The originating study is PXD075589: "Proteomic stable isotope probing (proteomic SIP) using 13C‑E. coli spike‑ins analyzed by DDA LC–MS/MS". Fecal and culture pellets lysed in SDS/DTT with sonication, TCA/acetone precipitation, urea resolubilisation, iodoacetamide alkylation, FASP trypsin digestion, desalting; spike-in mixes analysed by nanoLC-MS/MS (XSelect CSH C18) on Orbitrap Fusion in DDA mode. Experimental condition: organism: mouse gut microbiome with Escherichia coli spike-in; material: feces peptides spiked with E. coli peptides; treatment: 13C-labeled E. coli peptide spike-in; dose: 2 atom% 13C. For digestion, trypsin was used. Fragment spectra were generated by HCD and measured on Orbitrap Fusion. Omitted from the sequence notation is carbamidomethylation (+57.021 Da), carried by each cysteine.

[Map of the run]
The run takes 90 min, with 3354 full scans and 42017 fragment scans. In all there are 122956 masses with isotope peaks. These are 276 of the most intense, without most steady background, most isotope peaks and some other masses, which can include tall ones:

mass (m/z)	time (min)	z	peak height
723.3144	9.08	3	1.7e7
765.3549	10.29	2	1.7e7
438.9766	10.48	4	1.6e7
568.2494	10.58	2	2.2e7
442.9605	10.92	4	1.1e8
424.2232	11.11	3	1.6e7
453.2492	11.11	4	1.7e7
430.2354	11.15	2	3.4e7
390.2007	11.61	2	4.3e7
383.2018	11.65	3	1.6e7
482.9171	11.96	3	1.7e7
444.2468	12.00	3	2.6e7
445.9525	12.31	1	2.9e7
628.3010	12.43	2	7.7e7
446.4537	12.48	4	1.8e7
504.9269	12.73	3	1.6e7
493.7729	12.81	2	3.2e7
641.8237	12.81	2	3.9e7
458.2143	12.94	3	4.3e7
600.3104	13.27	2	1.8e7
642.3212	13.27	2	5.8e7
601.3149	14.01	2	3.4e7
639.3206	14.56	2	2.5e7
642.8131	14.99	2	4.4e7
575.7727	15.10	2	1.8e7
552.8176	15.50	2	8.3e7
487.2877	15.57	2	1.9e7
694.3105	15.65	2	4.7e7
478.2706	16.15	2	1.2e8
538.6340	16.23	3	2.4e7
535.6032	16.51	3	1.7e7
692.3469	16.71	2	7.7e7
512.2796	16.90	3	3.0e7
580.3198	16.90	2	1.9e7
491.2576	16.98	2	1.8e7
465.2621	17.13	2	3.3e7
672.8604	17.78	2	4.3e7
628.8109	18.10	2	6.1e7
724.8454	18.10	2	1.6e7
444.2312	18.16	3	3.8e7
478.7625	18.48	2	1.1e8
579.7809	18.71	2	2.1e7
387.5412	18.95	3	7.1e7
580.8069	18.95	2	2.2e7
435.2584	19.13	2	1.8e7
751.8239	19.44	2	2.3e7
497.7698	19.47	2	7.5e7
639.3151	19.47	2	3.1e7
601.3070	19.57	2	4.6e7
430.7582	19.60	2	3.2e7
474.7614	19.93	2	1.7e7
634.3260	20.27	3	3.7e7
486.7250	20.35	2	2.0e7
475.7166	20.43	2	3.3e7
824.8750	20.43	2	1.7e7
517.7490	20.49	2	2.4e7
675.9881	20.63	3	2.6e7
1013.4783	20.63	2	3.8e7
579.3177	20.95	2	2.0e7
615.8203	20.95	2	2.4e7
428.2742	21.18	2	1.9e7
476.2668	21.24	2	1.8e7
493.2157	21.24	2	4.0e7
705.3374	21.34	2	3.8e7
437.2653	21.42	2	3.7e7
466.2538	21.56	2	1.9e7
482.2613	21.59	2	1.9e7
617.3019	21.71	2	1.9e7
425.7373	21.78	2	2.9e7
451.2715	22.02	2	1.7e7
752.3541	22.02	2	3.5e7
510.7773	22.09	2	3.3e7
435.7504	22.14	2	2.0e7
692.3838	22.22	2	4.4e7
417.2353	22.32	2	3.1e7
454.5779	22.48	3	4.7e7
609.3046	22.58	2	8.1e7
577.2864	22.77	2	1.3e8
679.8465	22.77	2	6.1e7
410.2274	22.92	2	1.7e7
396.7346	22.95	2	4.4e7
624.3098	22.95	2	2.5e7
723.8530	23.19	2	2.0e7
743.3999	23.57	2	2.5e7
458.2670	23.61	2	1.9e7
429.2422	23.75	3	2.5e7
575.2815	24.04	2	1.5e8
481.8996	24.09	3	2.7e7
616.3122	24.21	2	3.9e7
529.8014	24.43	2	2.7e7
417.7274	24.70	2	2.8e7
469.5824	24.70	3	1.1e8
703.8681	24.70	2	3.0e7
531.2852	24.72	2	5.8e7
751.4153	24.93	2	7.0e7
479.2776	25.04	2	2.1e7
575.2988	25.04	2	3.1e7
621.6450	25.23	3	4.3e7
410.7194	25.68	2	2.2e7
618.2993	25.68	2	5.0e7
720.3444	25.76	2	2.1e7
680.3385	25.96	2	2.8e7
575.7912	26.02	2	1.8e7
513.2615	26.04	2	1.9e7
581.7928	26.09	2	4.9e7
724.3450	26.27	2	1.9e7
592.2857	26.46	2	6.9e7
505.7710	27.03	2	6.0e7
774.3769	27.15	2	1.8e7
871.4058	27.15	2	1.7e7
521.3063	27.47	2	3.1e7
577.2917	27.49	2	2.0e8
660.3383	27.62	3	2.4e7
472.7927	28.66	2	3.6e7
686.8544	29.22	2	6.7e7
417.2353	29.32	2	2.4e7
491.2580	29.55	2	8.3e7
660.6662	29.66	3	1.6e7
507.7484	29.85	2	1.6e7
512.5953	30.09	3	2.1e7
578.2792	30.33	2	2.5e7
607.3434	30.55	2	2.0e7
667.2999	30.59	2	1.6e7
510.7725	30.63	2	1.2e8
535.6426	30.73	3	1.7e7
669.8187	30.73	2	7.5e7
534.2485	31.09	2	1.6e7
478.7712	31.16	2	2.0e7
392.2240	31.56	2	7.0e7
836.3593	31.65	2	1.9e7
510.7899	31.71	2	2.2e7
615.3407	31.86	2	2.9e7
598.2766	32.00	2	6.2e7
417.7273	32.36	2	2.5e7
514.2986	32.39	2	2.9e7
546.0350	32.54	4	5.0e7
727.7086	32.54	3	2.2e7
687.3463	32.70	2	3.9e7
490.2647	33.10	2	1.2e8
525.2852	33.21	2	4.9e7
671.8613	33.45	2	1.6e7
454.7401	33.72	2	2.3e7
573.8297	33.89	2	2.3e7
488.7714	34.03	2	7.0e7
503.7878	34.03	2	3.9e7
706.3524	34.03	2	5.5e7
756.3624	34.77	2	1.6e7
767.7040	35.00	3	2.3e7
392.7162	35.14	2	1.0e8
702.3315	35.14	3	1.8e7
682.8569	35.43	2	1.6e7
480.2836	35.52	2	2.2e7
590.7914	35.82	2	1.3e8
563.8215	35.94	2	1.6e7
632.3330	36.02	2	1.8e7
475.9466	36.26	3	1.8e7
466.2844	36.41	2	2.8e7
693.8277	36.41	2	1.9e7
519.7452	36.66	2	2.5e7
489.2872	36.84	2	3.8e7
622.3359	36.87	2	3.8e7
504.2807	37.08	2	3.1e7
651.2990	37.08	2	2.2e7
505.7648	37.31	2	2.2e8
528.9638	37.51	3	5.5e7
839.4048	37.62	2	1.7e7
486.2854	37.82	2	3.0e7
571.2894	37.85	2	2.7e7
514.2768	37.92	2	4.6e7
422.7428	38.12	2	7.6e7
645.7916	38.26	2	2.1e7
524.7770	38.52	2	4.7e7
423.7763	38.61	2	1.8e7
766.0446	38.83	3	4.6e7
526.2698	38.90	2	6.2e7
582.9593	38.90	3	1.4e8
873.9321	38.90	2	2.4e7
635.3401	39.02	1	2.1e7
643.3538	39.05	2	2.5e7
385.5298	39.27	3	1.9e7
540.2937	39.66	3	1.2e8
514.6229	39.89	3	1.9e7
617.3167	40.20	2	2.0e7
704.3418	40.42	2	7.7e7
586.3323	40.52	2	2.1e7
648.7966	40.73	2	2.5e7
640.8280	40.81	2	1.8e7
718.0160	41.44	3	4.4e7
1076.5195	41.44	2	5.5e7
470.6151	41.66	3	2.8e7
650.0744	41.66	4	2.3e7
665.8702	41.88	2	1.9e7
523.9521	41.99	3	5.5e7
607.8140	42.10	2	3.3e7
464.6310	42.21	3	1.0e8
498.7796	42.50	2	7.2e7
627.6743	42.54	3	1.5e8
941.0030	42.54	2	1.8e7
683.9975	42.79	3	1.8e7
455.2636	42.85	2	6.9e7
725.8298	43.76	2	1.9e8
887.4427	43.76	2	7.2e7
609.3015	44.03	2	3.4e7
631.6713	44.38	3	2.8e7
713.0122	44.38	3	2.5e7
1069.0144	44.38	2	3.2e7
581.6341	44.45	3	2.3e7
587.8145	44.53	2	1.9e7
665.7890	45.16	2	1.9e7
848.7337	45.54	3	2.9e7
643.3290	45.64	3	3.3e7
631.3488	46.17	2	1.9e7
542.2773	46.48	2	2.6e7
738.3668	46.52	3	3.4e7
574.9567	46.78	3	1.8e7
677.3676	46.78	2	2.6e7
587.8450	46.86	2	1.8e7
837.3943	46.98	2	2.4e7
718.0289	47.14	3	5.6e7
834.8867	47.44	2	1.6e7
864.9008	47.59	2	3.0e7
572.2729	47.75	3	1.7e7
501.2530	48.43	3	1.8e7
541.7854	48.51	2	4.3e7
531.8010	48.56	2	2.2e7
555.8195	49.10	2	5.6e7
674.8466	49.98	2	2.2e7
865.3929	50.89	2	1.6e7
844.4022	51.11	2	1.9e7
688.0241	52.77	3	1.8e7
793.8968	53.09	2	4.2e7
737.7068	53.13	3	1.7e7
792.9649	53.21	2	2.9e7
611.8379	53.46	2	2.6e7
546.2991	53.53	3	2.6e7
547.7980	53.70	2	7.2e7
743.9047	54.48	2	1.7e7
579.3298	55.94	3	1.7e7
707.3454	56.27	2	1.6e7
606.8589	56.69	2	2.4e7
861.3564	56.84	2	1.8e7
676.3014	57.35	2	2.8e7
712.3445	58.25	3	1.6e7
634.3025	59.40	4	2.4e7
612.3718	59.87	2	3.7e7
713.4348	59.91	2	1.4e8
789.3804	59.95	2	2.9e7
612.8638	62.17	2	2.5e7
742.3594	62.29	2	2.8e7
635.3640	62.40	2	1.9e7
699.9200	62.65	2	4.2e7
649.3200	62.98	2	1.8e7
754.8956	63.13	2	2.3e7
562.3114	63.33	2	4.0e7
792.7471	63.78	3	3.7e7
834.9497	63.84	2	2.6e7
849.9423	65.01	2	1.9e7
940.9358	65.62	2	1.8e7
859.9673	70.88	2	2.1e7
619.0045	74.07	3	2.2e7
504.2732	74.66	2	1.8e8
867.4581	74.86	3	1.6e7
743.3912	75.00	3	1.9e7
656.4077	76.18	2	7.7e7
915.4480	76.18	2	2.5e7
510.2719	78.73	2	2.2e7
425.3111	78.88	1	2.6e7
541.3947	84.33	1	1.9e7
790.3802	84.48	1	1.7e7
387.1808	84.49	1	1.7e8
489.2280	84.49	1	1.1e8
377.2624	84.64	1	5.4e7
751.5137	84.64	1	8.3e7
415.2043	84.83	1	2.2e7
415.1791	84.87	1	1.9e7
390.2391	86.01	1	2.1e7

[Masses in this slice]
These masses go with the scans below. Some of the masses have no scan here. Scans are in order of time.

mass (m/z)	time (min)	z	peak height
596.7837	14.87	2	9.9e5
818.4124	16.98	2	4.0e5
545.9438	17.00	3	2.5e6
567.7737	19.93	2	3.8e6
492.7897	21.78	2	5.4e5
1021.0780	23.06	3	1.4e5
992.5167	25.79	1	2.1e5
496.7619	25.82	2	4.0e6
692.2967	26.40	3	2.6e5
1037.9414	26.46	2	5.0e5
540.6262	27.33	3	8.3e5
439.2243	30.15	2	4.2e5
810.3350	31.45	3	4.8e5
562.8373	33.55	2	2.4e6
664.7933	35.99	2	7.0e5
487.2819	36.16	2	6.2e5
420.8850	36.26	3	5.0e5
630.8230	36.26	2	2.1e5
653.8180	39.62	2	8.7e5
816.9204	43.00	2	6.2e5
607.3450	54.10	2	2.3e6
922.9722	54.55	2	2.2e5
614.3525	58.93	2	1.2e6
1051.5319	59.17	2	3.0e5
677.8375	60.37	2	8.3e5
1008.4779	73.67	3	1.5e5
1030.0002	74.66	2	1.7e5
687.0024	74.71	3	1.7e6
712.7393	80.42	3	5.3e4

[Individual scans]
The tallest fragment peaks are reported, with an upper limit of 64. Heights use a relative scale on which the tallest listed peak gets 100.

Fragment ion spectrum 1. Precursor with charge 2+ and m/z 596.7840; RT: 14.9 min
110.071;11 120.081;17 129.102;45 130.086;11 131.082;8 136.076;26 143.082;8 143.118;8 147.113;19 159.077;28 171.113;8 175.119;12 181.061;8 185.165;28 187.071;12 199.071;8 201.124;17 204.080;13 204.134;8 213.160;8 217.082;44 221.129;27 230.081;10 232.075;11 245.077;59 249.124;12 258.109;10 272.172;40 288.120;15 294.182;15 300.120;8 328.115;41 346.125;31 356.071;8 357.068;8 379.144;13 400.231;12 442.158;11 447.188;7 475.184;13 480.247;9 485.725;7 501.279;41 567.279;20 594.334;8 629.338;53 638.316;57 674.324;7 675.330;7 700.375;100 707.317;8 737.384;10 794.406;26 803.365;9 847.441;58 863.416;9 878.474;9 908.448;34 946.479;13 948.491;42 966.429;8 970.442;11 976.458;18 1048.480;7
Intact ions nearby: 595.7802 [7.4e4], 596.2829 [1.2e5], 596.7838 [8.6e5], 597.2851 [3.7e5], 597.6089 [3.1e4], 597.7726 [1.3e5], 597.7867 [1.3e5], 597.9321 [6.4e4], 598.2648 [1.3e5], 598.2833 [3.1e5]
Top candidate: DETFAQTQPR
Probability: 99%
Ions assigned: 120.081: imm(F); 175.119: y1+; 217.082: a2+; 221.129: int. TF-CO; 245.077: b2+; 249.124: int. TF; 272.172: y2+; 328.115: b3-H2O+; 346.125: b3+; 400.231: y3+; 475.184: b4-H2O+; 501.279: y4+; 629.338: y5+; 700.375: y6+; 847.441: y7+; 948.491: y8+

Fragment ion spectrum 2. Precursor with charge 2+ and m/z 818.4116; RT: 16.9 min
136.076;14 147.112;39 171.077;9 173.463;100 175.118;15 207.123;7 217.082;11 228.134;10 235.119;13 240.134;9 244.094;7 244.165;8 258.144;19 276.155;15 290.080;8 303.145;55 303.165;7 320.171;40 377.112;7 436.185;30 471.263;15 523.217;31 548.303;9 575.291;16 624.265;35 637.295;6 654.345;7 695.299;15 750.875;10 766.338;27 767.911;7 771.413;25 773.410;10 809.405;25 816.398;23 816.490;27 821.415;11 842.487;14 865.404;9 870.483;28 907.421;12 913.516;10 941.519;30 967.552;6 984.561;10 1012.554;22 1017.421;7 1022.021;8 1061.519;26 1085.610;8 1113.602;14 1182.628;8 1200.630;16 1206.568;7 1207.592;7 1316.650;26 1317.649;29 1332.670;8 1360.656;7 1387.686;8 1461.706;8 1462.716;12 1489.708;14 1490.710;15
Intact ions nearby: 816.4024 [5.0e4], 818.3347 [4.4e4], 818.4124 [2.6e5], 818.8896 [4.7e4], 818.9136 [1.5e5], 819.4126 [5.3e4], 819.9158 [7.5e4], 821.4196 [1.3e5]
Top candidate: YRPSAPVVAATSCEK
Probability: 99%
Ions assigned: 136.076: imm(Y); 147.112: y1+; 258.144: y2-H2O+; 276.155: y2+; 290.080: int. CE; 303.145: b2-NH3+; 320.171: b2+; 377.112: int. SCE; 436.185: y3+; 471.263: b9++; 523.217: y4+; 548.303: b11-H2O++; 575.291: b5+; 624.265: y5+; 695.299: y6+; 766.338: y7+; 771.413: b7+; 809.405: p-H2O++; 842.487: a8+; 865.404: y8+; 870.483: b8+; 941.519: b9+; 984.561: a10+; 1012.554: b10+; 1061.519: y10+; 1085.610: a11+; 1113.602: b11+; 1182.628: b12-H2O+; 1200.630: b12+; 1316.650: y13+; 1317.649: y13+ isotope; 1332.670: a13+; 1360.656: b13+; 1461.706: a14+; 1462.716: a14+ isotope; 1489.708: b14+; 1490.710: b14+ isotope

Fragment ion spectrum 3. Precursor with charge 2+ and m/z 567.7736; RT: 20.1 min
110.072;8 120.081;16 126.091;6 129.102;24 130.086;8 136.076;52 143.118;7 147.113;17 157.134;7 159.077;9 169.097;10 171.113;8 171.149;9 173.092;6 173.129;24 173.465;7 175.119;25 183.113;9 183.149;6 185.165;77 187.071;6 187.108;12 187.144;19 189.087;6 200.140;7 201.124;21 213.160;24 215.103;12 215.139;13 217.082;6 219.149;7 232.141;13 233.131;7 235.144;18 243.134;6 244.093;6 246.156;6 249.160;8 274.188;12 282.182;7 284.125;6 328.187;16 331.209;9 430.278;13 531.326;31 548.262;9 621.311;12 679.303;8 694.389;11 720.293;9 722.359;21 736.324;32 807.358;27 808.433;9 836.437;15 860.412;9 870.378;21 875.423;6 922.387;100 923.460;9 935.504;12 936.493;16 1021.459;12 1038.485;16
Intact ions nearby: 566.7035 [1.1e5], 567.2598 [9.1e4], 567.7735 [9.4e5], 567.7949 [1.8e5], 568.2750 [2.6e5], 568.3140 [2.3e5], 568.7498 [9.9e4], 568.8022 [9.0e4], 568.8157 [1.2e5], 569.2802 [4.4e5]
Top candidate: LVDAGMNCVR
Probability: 99%
Ions assigned: 175.119: y1+; 185.165: a2+; 213.160: b2+; 244.093: int. DAG; 274.188: y2+; 328.187: b3+; 548.262: y4+; 679.303: y5+; 736.324: y6+; 807.358: y7+; 922.387: y8+; 1021.459: y9+

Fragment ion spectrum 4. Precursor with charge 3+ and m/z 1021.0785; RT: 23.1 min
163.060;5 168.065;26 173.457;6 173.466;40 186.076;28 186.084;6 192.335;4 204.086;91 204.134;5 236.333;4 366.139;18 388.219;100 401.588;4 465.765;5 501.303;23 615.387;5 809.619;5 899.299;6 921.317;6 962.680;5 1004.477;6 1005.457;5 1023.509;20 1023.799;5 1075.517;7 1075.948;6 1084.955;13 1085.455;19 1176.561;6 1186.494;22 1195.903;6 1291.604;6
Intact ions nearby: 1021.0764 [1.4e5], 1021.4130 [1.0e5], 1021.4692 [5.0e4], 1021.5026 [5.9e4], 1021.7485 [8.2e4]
Top candidate: GQCGTCTN[Glycan:HexNAc2Hex3]NTADDCILPSGK
Probability: 90%
Ions assigned: 168.065: oxonium HexNAc-2H2O; 186.076: oxonium HexNAc-H2O; 186.084: b2+; 204.086: oxonium HexNAc; 204.134: y2+; 366.139: oxonium HexHexNAc; 388.219: y4+; 501.303: y5+; 1004.477: y9+; 1075.517: y10+; 1084.955: Y0++; 1085.455: Y0++ isotope; 1176.561: y11+; 1186.494: Y1++

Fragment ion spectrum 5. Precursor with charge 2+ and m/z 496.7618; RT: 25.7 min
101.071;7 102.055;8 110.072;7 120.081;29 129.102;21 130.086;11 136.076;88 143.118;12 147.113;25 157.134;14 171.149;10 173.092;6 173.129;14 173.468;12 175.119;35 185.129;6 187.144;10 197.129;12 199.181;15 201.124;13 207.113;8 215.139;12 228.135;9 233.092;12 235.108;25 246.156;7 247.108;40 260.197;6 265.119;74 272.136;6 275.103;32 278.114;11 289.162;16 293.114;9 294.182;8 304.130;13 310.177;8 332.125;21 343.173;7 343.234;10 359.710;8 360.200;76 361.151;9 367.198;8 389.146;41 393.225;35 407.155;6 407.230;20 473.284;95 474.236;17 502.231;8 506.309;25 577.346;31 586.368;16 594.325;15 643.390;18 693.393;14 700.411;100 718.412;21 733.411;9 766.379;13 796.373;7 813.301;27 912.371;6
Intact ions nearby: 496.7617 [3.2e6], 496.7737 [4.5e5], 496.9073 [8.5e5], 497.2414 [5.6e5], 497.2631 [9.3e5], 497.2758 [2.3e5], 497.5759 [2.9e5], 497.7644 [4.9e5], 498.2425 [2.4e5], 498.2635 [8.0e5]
Top candidate: EYGGLLANR
Probability: 99%
Ions assigned: 102.055: a1+; 136.076: imm(Y); 157.134: int. LA-CO; 175.119: y1+; 185.129: int. LA; 228.135: int. GGL; 265.119: a2+; 272.136: y2-NH3+; 275.103: b2-H2O+; 278.114: int. YGG; 289.162: y2+; 293.114: b2+; 332.125: b3-H2O+; 343.173: y3-NH3+; 360.200: y3+; 389.146: b4-H2O+; 407.155: b4+; 473.284: y4+; 502.231: b5-H2O+; 586.368: y5+; 643.390: y6+; 700.411: y7+
Apparently also in the isolation window: SETHGGEDVAIFAR, 3+, precursor 496.91. Ions: 246.156: y2+; 393.225: y3+; 506.309: y4+; 577.346: y5+; 813.301: b8+; 912.371: b9+

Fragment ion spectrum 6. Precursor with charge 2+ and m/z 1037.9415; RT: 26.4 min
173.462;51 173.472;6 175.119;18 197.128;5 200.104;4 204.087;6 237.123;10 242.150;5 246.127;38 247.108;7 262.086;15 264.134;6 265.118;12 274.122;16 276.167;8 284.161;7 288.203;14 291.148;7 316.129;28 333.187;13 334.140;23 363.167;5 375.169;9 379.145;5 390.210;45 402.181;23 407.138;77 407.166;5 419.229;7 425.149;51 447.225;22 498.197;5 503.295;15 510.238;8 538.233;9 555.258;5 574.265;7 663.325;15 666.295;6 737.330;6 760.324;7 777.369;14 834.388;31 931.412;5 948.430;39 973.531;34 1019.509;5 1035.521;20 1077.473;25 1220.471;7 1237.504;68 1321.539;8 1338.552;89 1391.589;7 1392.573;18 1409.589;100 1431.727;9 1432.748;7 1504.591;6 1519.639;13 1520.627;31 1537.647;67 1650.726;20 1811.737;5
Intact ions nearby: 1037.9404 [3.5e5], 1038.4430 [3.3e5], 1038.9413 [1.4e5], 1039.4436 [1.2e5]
Top candidate: YTCIQATCENGNCLGGTR
Probability: 99%
Ions assigned: 175.119: y1+; 200.104: int. QA; 237.123: a2+; 242.150: int. IQ; 246.127: int. CI-CO; 247.108: b2-H2O+; 262.086: int. TC; 265.118: b2+; 274.122: int. CI; 276.167: y2+; 333.187: y3+; 375.169: int. TCI; 390.210: y4+; 402.181: int. CIQ; 407.138: b3-H2O+; 425.149: b3+; 503.295: y5+; 510.238: a4+; 538.233: b4+; 663.325: y6+; 666.295: b5+; 737.330: b6+; 760.324: y14-H2O++; 777.369: y7+; 834.388: y8+; 931.412: y9-NH3+; 948.430: y9+; 1077.473: y10+; 1220.471: y11-NH3+; 1237.504: y11+; 1338.552: y12+; 1391.589: y13-H2O+; 1392.573: y13-NH3+; 1409.589: y13+; 1519.639: y14-H2O+; 1520.627: y14-NH3+; 1537.647: y14+; 1650.726: y15+

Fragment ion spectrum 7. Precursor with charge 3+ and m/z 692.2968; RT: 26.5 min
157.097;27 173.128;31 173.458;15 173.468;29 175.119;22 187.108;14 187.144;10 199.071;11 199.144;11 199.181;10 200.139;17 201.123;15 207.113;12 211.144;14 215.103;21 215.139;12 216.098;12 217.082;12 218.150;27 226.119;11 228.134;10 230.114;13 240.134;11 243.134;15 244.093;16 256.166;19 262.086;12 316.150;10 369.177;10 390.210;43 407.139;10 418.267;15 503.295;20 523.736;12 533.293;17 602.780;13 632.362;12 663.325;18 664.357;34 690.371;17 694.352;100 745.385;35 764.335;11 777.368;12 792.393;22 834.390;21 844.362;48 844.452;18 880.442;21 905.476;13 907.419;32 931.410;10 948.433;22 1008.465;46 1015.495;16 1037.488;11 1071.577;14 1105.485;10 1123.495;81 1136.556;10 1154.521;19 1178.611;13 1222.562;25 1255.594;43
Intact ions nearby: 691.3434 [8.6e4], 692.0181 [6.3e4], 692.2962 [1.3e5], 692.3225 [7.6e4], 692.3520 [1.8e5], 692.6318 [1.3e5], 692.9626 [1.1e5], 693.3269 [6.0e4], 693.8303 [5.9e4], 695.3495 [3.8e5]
The same neutral mass as scan 6, at another charge and at about the same time. Recurring here: scan 6's y1+, y4+, y5+, y6+, y7+, y8+ and y9+.
Top candidate: YTCIQATCENGNCLGGTR
Probability: 90%
Ions assigned: 175.119: y1+; 390.210: y4+; 407.139: b3-H2O+; 503.295: y5+; 663.325: y6+; 777.368: y7+; 834.390: y8+; 931.410: y9-NH3+; 948.433: y9+

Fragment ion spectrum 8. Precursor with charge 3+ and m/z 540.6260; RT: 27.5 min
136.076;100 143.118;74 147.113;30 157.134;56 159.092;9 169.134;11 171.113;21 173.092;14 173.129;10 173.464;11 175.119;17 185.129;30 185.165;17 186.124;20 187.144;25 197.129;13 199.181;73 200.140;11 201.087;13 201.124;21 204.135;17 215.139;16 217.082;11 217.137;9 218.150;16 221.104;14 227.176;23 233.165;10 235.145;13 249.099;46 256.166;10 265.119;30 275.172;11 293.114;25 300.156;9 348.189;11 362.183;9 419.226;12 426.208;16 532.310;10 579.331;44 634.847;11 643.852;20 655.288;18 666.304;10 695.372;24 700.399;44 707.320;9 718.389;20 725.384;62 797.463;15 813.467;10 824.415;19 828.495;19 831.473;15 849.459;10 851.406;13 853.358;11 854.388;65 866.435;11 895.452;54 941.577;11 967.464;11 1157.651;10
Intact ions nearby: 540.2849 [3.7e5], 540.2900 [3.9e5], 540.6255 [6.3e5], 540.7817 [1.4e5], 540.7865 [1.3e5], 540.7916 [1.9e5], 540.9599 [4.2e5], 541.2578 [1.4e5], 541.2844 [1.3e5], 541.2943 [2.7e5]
Top candidate: AVYESEIKPNLTAGK
Probability: 99%
Ions assigned: 136.076: imm(Y); 143.118: a2+; 147.113: y1+; 171.113: b2+; 186.124: y2-H2O+; 204.135: y2+; 275.172: y3+; 579.331: y11++; 634.847: y12-H2O++; 643.852: y12++; 700.399: y7+; 725.384: y13++; 828.495: y8+; 941.577: y9+; 1157.651: y11+

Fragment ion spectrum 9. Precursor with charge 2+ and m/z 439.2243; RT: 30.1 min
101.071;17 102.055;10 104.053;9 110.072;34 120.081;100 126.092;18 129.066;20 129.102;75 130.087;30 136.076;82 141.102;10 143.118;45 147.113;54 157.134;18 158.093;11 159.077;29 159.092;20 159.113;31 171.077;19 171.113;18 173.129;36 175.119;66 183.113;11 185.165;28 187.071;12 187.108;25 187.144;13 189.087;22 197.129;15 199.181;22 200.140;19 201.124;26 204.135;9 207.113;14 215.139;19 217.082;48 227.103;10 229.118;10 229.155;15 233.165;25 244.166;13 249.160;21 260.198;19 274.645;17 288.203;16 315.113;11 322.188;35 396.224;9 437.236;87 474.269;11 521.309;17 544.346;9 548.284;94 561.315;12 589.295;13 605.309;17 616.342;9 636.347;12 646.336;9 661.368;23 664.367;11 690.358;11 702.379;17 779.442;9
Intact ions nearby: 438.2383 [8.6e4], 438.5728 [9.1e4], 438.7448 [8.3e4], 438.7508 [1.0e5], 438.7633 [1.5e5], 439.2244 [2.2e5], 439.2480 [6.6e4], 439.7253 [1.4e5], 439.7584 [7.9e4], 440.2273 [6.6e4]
Top candidate: TDLPEFR
Probability: 85%
Other candidates: anything else (confidence 15%)
Ions assigned: 102.055: imm(E); 120.081: imm(F); 158.093: y1-NH3+; 175.119: y1+; 189.087: a2+; 217.082: b2+; 274.645: y4++; 322.188: y2+; 548.284: y4+; 661.368: y5+

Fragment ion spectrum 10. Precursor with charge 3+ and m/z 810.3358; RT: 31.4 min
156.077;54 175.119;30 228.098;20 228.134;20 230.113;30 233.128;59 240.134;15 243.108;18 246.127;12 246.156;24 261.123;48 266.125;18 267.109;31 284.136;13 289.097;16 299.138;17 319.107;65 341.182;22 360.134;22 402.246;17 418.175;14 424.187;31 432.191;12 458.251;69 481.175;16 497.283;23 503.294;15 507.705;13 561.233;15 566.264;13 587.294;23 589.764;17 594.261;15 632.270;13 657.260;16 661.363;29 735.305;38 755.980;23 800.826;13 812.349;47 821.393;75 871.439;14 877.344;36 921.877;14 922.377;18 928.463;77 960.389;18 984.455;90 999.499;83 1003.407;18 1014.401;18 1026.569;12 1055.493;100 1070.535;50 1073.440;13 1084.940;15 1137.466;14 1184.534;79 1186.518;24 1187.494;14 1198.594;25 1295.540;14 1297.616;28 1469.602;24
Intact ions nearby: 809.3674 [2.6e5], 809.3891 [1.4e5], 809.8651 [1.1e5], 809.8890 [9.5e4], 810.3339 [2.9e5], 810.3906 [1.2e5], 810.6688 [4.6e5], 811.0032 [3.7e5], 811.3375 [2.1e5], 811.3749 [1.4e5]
Top candidate: YPYYNQMPETQHGYGNSDQH
Probability: 99%
Ions assigned: 156.077: y1+; 233.128: a2+; 261.123: b2+; 266.125: y2-H2O+; 267.109: y2-NH3+; 284.136: y2+; 424.187: b3+; 507.705: y9++; 657.260: y6+; 735.305: y13++; 755.980: y19+++; 800.826: y14++; 877.344: y8+; 921.877: y16++; 922.377: y16++ isotope; 960.389: b7+; 1003.407: y17++; 1014.401: y9+; 1073.440: b18++; 1084.940: y18++; 1137.466: b19++; 1469.602: y13+

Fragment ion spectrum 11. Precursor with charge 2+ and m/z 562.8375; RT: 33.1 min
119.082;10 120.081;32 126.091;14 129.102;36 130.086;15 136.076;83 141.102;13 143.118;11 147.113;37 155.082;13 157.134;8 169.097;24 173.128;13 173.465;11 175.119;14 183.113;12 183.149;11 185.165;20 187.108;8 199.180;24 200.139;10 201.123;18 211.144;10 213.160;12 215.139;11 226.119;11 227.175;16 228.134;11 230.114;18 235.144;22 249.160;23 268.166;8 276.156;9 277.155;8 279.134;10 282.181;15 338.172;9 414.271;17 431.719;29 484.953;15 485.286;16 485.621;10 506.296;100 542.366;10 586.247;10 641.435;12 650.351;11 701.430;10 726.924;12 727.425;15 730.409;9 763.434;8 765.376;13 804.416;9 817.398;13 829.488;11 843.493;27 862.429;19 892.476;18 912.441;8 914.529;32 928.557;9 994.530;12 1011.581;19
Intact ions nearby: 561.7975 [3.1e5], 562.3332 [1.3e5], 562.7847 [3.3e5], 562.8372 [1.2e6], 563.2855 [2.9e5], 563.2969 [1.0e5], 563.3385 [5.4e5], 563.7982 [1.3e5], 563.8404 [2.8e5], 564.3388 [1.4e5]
Top candidate: IPAIQQVVEK
Probability: 99%
Ions assigned: 129.102: y1-H2O+; 130.086: y1-NH3+; 147.113: y1+; 183.149: a2+; 211.144: b2+; 276.156: y2+; 282.181: b3+; 506.296: y9++; 730.409: y6+; 843.493: y7+; 914.529: y8+; 1011.581: y9+

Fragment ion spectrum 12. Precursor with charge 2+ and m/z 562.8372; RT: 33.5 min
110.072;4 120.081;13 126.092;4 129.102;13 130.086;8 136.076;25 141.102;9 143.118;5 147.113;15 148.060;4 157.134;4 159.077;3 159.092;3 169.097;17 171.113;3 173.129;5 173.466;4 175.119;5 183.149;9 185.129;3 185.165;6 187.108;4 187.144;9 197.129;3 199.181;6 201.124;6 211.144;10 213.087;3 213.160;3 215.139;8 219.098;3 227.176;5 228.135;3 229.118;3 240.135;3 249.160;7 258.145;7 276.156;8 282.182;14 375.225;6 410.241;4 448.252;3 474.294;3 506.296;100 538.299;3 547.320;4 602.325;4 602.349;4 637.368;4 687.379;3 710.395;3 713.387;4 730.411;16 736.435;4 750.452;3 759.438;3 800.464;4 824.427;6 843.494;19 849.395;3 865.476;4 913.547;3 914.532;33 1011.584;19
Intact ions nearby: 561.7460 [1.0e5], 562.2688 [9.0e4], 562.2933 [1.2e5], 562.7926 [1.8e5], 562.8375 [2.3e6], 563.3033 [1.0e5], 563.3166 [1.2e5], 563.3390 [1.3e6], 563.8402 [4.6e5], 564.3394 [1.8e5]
The same precursor as scan 11 and at about the same time. Shared peaks include that scan's b3+, y1+, y2+, y6+, y7+, y8+, y9+ and y9++.
Top candidate: IPAIQQVVEK
Probability: 99%
Ions assigned: 129.102: y1-H2O+; 130.086: y1-NH3+; 141.102: int. PA-CO; 147.113: y1+; 157.134: int. AI-CO; 169.097: int. PA; 183.149: a2+; 185.129: int. AI; 201.124: int. VE-CO; 211.144: b2+; 228.135: int. QV; 229.118: int. VE; 258.145: y2-H2O+; 276.156: y2+; 282.182: b3+; 375.225: y3+; 410.241: int. PAIQ; 474.294: y4+; 506.296: y9++; 538.299: int. PAIQQ; 602.349: y5+; 637.368: int. PAIQQV; 713.387: y6-NH3+; 730.411: y6+; 750.452: b7+; 843.494: y7+; 914.532: y8+; 1011.584: y9+

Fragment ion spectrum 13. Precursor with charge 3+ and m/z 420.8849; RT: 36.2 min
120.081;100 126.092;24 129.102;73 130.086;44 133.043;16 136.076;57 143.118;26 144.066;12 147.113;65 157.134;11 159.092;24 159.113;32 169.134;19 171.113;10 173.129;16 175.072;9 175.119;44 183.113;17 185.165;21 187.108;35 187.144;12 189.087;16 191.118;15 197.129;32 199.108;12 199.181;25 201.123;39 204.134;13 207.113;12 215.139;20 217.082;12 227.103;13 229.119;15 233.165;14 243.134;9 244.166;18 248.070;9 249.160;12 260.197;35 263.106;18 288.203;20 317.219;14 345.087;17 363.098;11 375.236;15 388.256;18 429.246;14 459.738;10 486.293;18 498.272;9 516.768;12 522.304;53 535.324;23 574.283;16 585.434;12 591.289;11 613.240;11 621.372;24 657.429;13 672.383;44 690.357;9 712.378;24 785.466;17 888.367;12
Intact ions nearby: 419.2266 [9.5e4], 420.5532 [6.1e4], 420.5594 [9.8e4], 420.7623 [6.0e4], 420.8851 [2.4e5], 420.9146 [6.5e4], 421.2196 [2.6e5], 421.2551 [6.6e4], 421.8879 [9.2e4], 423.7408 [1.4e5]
Top candidate: IDSCIHFAGLK
Probability: 99%
Ions assigned: 120.081: imm(F); 129.102: y1-H2O+; 130.086: y1-NH3+; 133.043: imm(C(cam)); 147.113: y1+; 159.113: y3++; 201.123: a2+; 229.119: b2+; 260.197: y2+; 317.219: y3+; 345.087: int. DSC-H2O; 363.098: int. DSC; 388.256: y4+; 516.768: y9++; 535.324: y5+; 574.283: y10++; 672.383: y6+; 785.466: y7+

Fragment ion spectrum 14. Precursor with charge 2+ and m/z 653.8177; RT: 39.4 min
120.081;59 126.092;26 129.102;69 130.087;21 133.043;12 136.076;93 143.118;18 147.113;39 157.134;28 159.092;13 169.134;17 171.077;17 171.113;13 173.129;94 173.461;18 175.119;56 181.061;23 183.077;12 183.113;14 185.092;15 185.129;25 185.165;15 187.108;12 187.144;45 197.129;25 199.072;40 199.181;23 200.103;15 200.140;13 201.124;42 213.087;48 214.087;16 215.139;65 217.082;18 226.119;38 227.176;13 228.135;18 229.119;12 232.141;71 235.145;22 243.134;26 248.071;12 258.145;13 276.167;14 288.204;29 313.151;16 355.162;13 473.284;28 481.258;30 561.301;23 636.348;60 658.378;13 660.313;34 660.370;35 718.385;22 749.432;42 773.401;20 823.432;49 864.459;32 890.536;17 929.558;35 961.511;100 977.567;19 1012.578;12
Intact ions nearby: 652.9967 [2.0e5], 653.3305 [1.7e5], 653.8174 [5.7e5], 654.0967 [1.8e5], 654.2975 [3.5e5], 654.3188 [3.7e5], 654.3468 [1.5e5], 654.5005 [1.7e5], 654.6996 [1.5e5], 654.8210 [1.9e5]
Top candidate: ESEPDIYNAIR
Probability: 99%
Ions assigned: 136.076: imm(Y); 175.119: y1+; 199.072: b2-H2O+; 217.082: b2+; 288.204: y2+; 473.284: y4+; 481.258: y8++; 636.348: y5+; 749.432: y6+; 864.459: y7+; 961.511: y8+

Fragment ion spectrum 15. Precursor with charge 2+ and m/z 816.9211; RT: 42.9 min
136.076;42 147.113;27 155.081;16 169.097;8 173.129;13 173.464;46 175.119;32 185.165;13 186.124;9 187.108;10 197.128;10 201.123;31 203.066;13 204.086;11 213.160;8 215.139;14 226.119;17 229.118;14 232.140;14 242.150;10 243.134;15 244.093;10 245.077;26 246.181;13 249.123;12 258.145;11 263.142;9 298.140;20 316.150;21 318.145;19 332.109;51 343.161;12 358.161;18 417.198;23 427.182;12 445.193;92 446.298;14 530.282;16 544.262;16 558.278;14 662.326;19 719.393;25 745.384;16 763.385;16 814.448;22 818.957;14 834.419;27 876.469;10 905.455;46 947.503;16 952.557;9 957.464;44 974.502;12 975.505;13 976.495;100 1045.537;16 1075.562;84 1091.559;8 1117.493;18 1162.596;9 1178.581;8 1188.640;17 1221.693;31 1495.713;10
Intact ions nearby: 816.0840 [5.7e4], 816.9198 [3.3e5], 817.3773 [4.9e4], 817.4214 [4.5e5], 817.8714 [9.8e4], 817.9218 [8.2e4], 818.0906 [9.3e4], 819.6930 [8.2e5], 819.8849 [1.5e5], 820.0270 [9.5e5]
Top candidate: ISDEIVAADSGESIVK
Probability: 99%
Ions assigned: 147.113: y1+; 173.129: a2+; 185.165: int. IV-CO; 201.123: b2+; 203.066: int. SD; 213.160: int. IV; 215.139: int. EI-CO; 242.150: int. VAA; 243.134: int. EI; 245.077: int. DE; 246.181: y2+; 298.140: b3-H2O+; 316.150: b3+; 332.109: int. SDE; 358.161: int. DEI; 417.198: a4+; 427.182: b4-H2O+; 445.193: b4+; 446.298: y4+; 530.282: a5+; 558.278: b5+; 719.393: y7+; 834.419: y8+; 905.455: y9+; 976.495: y10+; 1075.562: y11+; 1188.640: y12+

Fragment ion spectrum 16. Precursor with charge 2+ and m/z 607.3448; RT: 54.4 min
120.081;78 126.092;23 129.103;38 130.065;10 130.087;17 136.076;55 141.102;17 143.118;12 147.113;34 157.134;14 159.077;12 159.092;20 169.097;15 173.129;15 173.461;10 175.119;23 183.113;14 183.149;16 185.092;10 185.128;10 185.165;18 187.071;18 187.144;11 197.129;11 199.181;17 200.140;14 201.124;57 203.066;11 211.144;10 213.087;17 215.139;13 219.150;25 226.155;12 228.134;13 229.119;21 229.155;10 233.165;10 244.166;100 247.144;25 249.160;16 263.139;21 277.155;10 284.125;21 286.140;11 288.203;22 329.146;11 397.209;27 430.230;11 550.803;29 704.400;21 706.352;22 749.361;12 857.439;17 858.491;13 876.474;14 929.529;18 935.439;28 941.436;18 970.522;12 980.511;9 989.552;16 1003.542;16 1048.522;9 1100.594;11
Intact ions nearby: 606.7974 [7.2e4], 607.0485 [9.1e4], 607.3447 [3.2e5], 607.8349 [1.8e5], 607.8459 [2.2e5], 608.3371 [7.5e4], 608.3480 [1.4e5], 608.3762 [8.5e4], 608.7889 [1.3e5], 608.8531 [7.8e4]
Top candidate: IPDAIFVVDPK
Probability: 99%
Ions assigned: 120.081: imm(F); 129.103: y1-H2O+; 130.087: y1-NH3+; 147.113: y1+; 183.149: a2+; 211.144: b2+; 226.155: y2-H2O+; 244.166: y2+; 284.125: int. PDA; 397.209: b4+; 550.803: y10++; 704.400: y6+; 970.522: b9+; 1003.542: y9+; 1100.594: y10+

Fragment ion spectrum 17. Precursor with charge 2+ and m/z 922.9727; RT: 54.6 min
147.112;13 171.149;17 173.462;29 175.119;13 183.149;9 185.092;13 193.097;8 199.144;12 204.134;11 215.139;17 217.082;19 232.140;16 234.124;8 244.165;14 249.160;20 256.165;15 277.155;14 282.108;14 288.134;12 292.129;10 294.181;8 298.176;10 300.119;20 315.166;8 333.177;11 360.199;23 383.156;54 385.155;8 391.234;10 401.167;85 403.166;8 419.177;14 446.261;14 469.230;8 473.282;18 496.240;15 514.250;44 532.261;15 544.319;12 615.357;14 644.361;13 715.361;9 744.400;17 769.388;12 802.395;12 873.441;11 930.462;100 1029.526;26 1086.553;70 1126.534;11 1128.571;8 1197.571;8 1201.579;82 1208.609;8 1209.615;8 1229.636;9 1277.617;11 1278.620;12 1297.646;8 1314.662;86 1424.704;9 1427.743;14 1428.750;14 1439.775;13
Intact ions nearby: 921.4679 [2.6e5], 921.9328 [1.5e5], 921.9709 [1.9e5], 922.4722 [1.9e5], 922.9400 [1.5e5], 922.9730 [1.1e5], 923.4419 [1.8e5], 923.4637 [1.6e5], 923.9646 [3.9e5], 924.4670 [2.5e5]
Top candidate: no confident match
Part of the spectrum fits: DTTTIIDGVGEEAAIQGR, 2+, precursor 923.46. Ions: 175.119: y1+; 217.082: b2+; 232.140: y2+; 360.199: y3+; 419.177: b4+; 473.282: y4+; 532.261: b5+; 544.319: y5+; 615.357: y6+; 744.400: y7+; 873.441: y8+; 930.462: y9+; 1029.526: y10+; 1086.553: y11+; 1201.579: y12+; 1314.662: y13+; 1427.743: y14+

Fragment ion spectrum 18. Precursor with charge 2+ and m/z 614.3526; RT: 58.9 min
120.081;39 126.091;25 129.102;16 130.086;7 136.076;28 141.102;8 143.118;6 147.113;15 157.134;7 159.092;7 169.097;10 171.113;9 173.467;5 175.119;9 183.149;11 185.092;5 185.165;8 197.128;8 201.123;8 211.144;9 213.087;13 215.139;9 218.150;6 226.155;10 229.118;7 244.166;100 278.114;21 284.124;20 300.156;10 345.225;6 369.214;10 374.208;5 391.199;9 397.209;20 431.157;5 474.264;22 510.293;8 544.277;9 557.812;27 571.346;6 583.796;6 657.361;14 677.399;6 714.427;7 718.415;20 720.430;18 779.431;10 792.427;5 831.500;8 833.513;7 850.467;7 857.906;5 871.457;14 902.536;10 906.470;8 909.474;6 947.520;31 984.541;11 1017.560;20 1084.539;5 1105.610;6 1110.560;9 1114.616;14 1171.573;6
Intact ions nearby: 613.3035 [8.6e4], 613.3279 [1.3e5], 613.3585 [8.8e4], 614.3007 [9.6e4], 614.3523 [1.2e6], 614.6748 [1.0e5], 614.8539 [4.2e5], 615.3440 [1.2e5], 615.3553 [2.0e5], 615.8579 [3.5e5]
Top candidate: not identified

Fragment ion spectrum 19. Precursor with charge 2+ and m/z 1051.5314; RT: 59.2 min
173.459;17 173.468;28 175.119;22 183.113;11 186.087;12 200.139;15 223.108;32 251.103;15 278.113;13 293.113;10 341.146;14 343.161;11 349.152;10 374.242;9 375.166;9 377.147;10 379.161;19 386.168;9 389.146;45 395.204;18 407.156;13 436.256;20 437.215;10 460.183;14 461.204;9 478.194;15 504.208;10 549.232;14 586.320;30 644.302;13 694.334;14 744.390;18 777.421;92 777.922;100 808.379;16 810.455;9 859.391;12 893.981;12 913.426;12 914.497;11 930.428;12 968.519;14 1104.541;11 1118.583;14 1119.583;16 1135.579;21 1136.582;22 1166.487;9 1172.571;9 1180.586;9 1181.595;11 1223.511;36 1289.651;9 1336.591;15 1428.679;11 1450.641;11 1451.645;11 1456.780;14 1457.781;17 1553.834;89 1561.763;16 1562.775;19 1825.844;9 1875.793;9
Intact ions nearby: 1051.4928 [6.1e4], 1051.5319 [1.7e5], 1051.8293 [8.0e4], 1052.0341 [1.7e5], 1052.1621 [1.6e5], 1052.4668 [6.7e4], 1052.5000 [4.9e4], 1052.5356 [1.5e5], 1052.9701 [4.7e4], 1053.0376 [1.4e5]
Top candidate: EYNAAPPLQGFGISAPDQVK
Probability: 99%
Ions assigned: 293.113: b2+; 341.146: int. PDQ; 343.161: int. DQV; 349.152: int. YNA; 374.242: y3+; 379.161: a3+; 389.146: b3-H2O+; 407.156: b3+; 436.256: int. PPLQ; 460.183: b4-H2O+; 478.194: b4+; 549.232: b5+; 586.320: y5+; 744.390: y7+; 777.421: y15++; 777.922: y15++ isotope; 914.497: y9+; 1118.583: y11+; 1119.583: y11+ isotope; 1428.679: b14-NH3+; 1456.780: y14+; 1457.781: y14+ isotope; 1553.834: y15+

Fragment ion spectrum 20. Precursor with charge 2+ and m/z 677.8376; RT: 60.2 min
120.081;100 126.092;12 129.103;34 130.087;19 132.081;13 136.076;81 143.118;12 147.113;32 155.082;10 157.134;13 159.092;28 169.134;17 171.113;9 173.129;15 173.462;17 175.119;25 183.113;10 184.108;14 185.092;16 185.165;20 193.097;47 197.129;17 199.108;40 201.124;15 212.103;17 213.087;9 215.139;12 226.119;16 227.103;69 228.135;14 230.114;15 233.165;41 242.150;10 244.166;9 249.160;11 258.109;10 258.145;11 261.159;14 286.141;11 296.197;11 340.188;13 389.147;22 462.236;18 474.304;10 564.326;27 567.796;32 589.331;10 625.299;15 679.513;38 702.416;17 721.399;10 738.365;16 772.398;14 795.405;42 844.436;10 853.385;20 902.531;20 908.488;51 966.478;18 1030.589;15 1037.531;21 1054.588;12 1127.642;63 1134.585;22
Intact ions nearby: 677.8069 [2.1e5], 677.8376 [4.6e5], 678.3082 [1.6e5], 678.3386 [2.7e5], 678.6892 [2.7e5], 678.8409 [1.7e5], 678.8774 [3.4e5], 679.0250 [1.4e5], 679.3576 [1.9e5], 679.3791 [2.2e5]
Top candidate: GYPEIGLYWEK
Probability: 99%
Ions assigned: 129.103: y1-H2O+; 130.087: y1-NH3+; 136.076: imm(Y); 147.113: y1+; 159.092: imm(W); 193.097: a2+; 258.145: y2-H2O+; 340.188: int. PEI; 462.236: y3+; 567.796: y9++; 625.299: y4+; 795.405: y6+; 908.488: y7+; 1037.531: y8+; 1134.585: y9+

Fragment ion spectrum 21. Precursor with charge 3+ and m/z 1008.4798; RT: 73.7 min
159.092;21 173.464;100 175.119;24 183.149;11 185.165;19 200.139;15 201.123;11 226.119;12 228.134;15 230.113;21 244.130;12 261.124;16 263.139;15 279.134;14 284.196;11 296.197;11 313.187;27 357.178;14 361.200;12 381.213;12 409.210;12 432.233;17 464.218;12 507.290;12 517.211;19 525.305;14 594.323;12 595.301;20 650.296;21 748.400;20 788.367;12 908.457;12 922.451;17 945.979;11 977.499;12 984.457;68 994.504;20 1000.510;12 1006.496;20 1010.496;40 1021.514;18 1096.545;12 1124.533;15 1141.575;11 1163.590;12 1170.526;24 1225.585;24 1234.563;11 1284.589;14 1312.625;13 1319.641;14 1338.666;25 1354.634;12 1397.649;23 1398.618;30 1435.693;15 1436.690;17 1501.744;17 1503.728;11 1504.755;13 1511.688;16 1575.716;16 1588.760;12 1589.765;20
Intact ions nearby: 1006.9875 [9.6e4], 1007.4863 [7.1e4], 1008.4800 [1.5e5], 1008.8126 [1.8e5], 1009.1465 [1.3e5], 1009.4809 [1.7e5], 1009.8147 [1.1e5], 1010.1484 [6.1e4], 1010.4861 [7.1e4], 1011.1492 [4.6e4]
Top candidate: QTPVVSPSATQVDAMLNNGEPYEYAWR
Probability: 90%
Ions assigned: 159.092: imm(W); 175.119: y1+; 230.113: b2+; 296.197: int. PVV; 357.178: int. PSAT; 361.200: y2+; 409.210: b4-NH3+; 432.233: y3+; 507.290: b5-H2O+; 525.305: b5+; 594.323: b6-H2O+; 595.301: y4+; 984.457: y7+; 1096.545: b11+; 1170.526: y9+; 1284.589: y10+; 1397.649: y25++; 1398.618: y11+; 1511.688: y12+

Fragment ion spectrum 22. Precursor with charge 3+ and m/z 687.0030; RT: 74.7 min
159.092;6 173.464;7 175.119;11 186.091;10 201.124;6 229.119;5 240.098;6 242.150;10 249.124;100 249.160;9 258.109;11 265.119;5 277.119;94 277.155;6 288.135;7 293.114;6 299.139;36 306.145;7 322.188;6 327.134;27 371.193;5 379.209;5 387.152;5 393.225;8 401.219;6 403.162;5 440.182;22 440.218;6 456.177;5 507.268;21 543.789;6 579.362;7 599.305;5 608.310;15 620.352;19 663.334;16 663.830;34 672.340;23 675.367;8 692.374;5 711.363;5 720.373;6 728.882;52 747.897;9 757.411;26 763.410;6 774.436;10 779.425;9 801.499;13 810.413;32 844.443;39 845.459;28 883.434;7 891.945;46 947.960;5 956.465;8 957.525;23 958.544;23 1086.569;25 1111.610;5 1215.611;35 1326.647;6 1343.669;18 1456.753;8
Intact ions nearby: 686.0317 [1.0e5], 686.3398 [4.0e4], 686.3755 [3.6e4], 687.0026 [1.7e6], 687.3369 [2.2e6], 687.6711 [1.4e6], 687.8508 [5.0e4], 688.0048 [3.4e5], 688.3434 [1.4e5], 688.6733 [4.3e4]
Top candidate: FEYYLQEELSHLNAFR
Probability: 99%
Ions assigned: 175.119: y1+; 201.124: int. LS; 240.098: int. QE-H2O; 242.150: int. LQ; 249.124: a2+; 249.160: int. YL-CO; 258.109: int. QE; 265.119: int. EY-CO; 277.119: b2+; 277.155: int. YL; 293.114: int. EY; 299.139: int. YY-CO; 322.188: y2+; 327.134: int. YY; 371.193: int. LQE; 379.209: y6++; 387.152: int. QEE; 393.225: y3+; 440.182: b3+; 440.218: int. YYL; 456.177: int. EYY; 507.268: y4+; 543.789: y9++; 599.305: y10-H2O++; 608.310: y10++; 620.352: y5+; 663.334: y11-H2O++; 663.830: y11-NH3++; 672.340: y11++; 720.373: y12-NH3++; 728.882: y12++; 757.411: y6+; 810.413: y13++; 844.443: y7+; 883.434: y14-NH3++; 891.945: y14++; 947.960: y15-NH3++; 956.465: y15++; 957.525: y8+; 1086.569: y9+; 1215.611: y10+; 1326.647: y11-NH3+; 1343.669: y11+; 1456.753: y12+

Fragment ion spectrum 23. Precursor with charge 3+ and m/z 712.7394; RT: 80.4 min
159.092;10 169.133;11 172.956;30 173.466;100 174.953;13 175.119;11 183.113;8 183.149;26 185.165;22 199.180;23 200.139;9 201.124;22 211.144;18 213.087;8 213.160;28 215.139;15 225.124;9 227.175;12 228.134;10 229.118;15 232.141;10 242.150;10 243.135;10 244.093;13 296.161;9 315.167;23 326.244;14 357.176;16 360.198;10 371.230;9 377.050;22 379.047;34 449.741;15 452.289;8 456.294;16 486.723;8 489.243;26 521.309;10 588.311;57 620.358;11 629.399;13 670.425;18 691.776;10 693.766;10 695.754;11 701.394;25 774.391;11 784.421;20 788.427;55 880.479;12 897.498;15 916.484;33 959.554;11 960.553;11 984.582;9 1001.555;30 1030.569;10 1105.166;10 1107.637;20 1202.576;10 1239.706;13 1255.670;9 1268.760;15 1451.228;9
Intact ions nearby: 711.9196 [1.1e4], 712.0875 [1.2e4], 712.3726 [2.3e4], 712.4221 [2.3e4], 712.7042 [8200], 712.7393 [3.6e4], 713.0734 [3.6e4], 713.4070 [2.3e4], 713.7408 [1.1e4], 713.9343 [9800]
Top candidate: ISNIQDILPLLQSIVQEGR
Probability: 99%
Ions assigned: 175.119: y1+; 183.113: b2-H2O+; 201.124: b2+; 232.141: y2+; 315.167: b3+; 357.176: int. IQD; 449.741: y8-H2O++; 452.289: int. PLLQ; 489.243: y4+; 588.311: y5+; 620.358: y11++; 701.394: y6+; 784.421: b7+; 788.427: y7+; 880.479: b8-NH3+; 897.498: b8+; 916.484: y8+; 1107.637: b10+; 1239.706: y11+

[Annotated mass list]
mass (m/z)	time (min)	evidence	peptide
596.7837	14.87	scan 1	DETFAQTQPR
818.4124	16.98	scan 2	YRPSAPVVAATSCEK
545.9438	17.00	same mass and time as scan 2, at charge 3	YRPSAPVVAATSCEK
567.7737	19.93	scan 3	LVDAGMNCVR
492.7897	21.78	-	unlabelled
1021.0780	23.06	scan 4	GQCGTCTN[Glycan:HexNAc2Hex3]NTADDCILPSGK
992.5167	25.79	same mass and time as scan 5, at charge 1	EYGGLLANR
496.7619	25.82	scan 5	EYGGLLANR
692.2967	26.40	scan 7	YTCIQATCENGNCLGGTR
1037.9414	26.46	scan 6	YTCIQATCENGNCLGGTR
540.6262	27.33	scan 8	AVYESEIKPNLTAGK
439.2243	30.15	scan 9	TDLPEFR
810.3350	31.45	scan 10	YPYYNQMPETQHGYGNSDQH
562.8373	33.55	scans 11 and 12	IPAIQQVVEK
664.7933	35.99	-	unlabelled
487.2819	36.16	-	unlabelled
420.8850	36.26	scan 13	IDSCIHFAGLK
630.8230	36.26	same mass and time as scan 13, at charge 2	IDSCIHFAGLK
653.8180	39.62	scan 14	ESEPDIYNAIR
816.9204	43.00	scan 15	ISDEIVAADSGESIVK
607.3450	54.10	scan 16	IPDAIFVVDPK
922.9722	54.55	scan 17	unlabelled
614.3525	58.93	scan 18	unlabelled
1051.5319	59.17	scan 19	EYNAAPPLQGFGISAPDQVK
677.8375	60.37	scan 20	GYPEIGLYWEK
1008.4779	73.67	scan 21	QTPVVSPSATQVDAMLNNGEPYEYAWR
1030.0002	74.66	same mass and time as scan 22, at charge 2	FEYYLQEELSHLNAFR
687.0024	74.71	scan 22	FEYYLQEELSHLNAFR
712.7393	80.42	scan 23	ISNIQDILPLLQSIVQEGR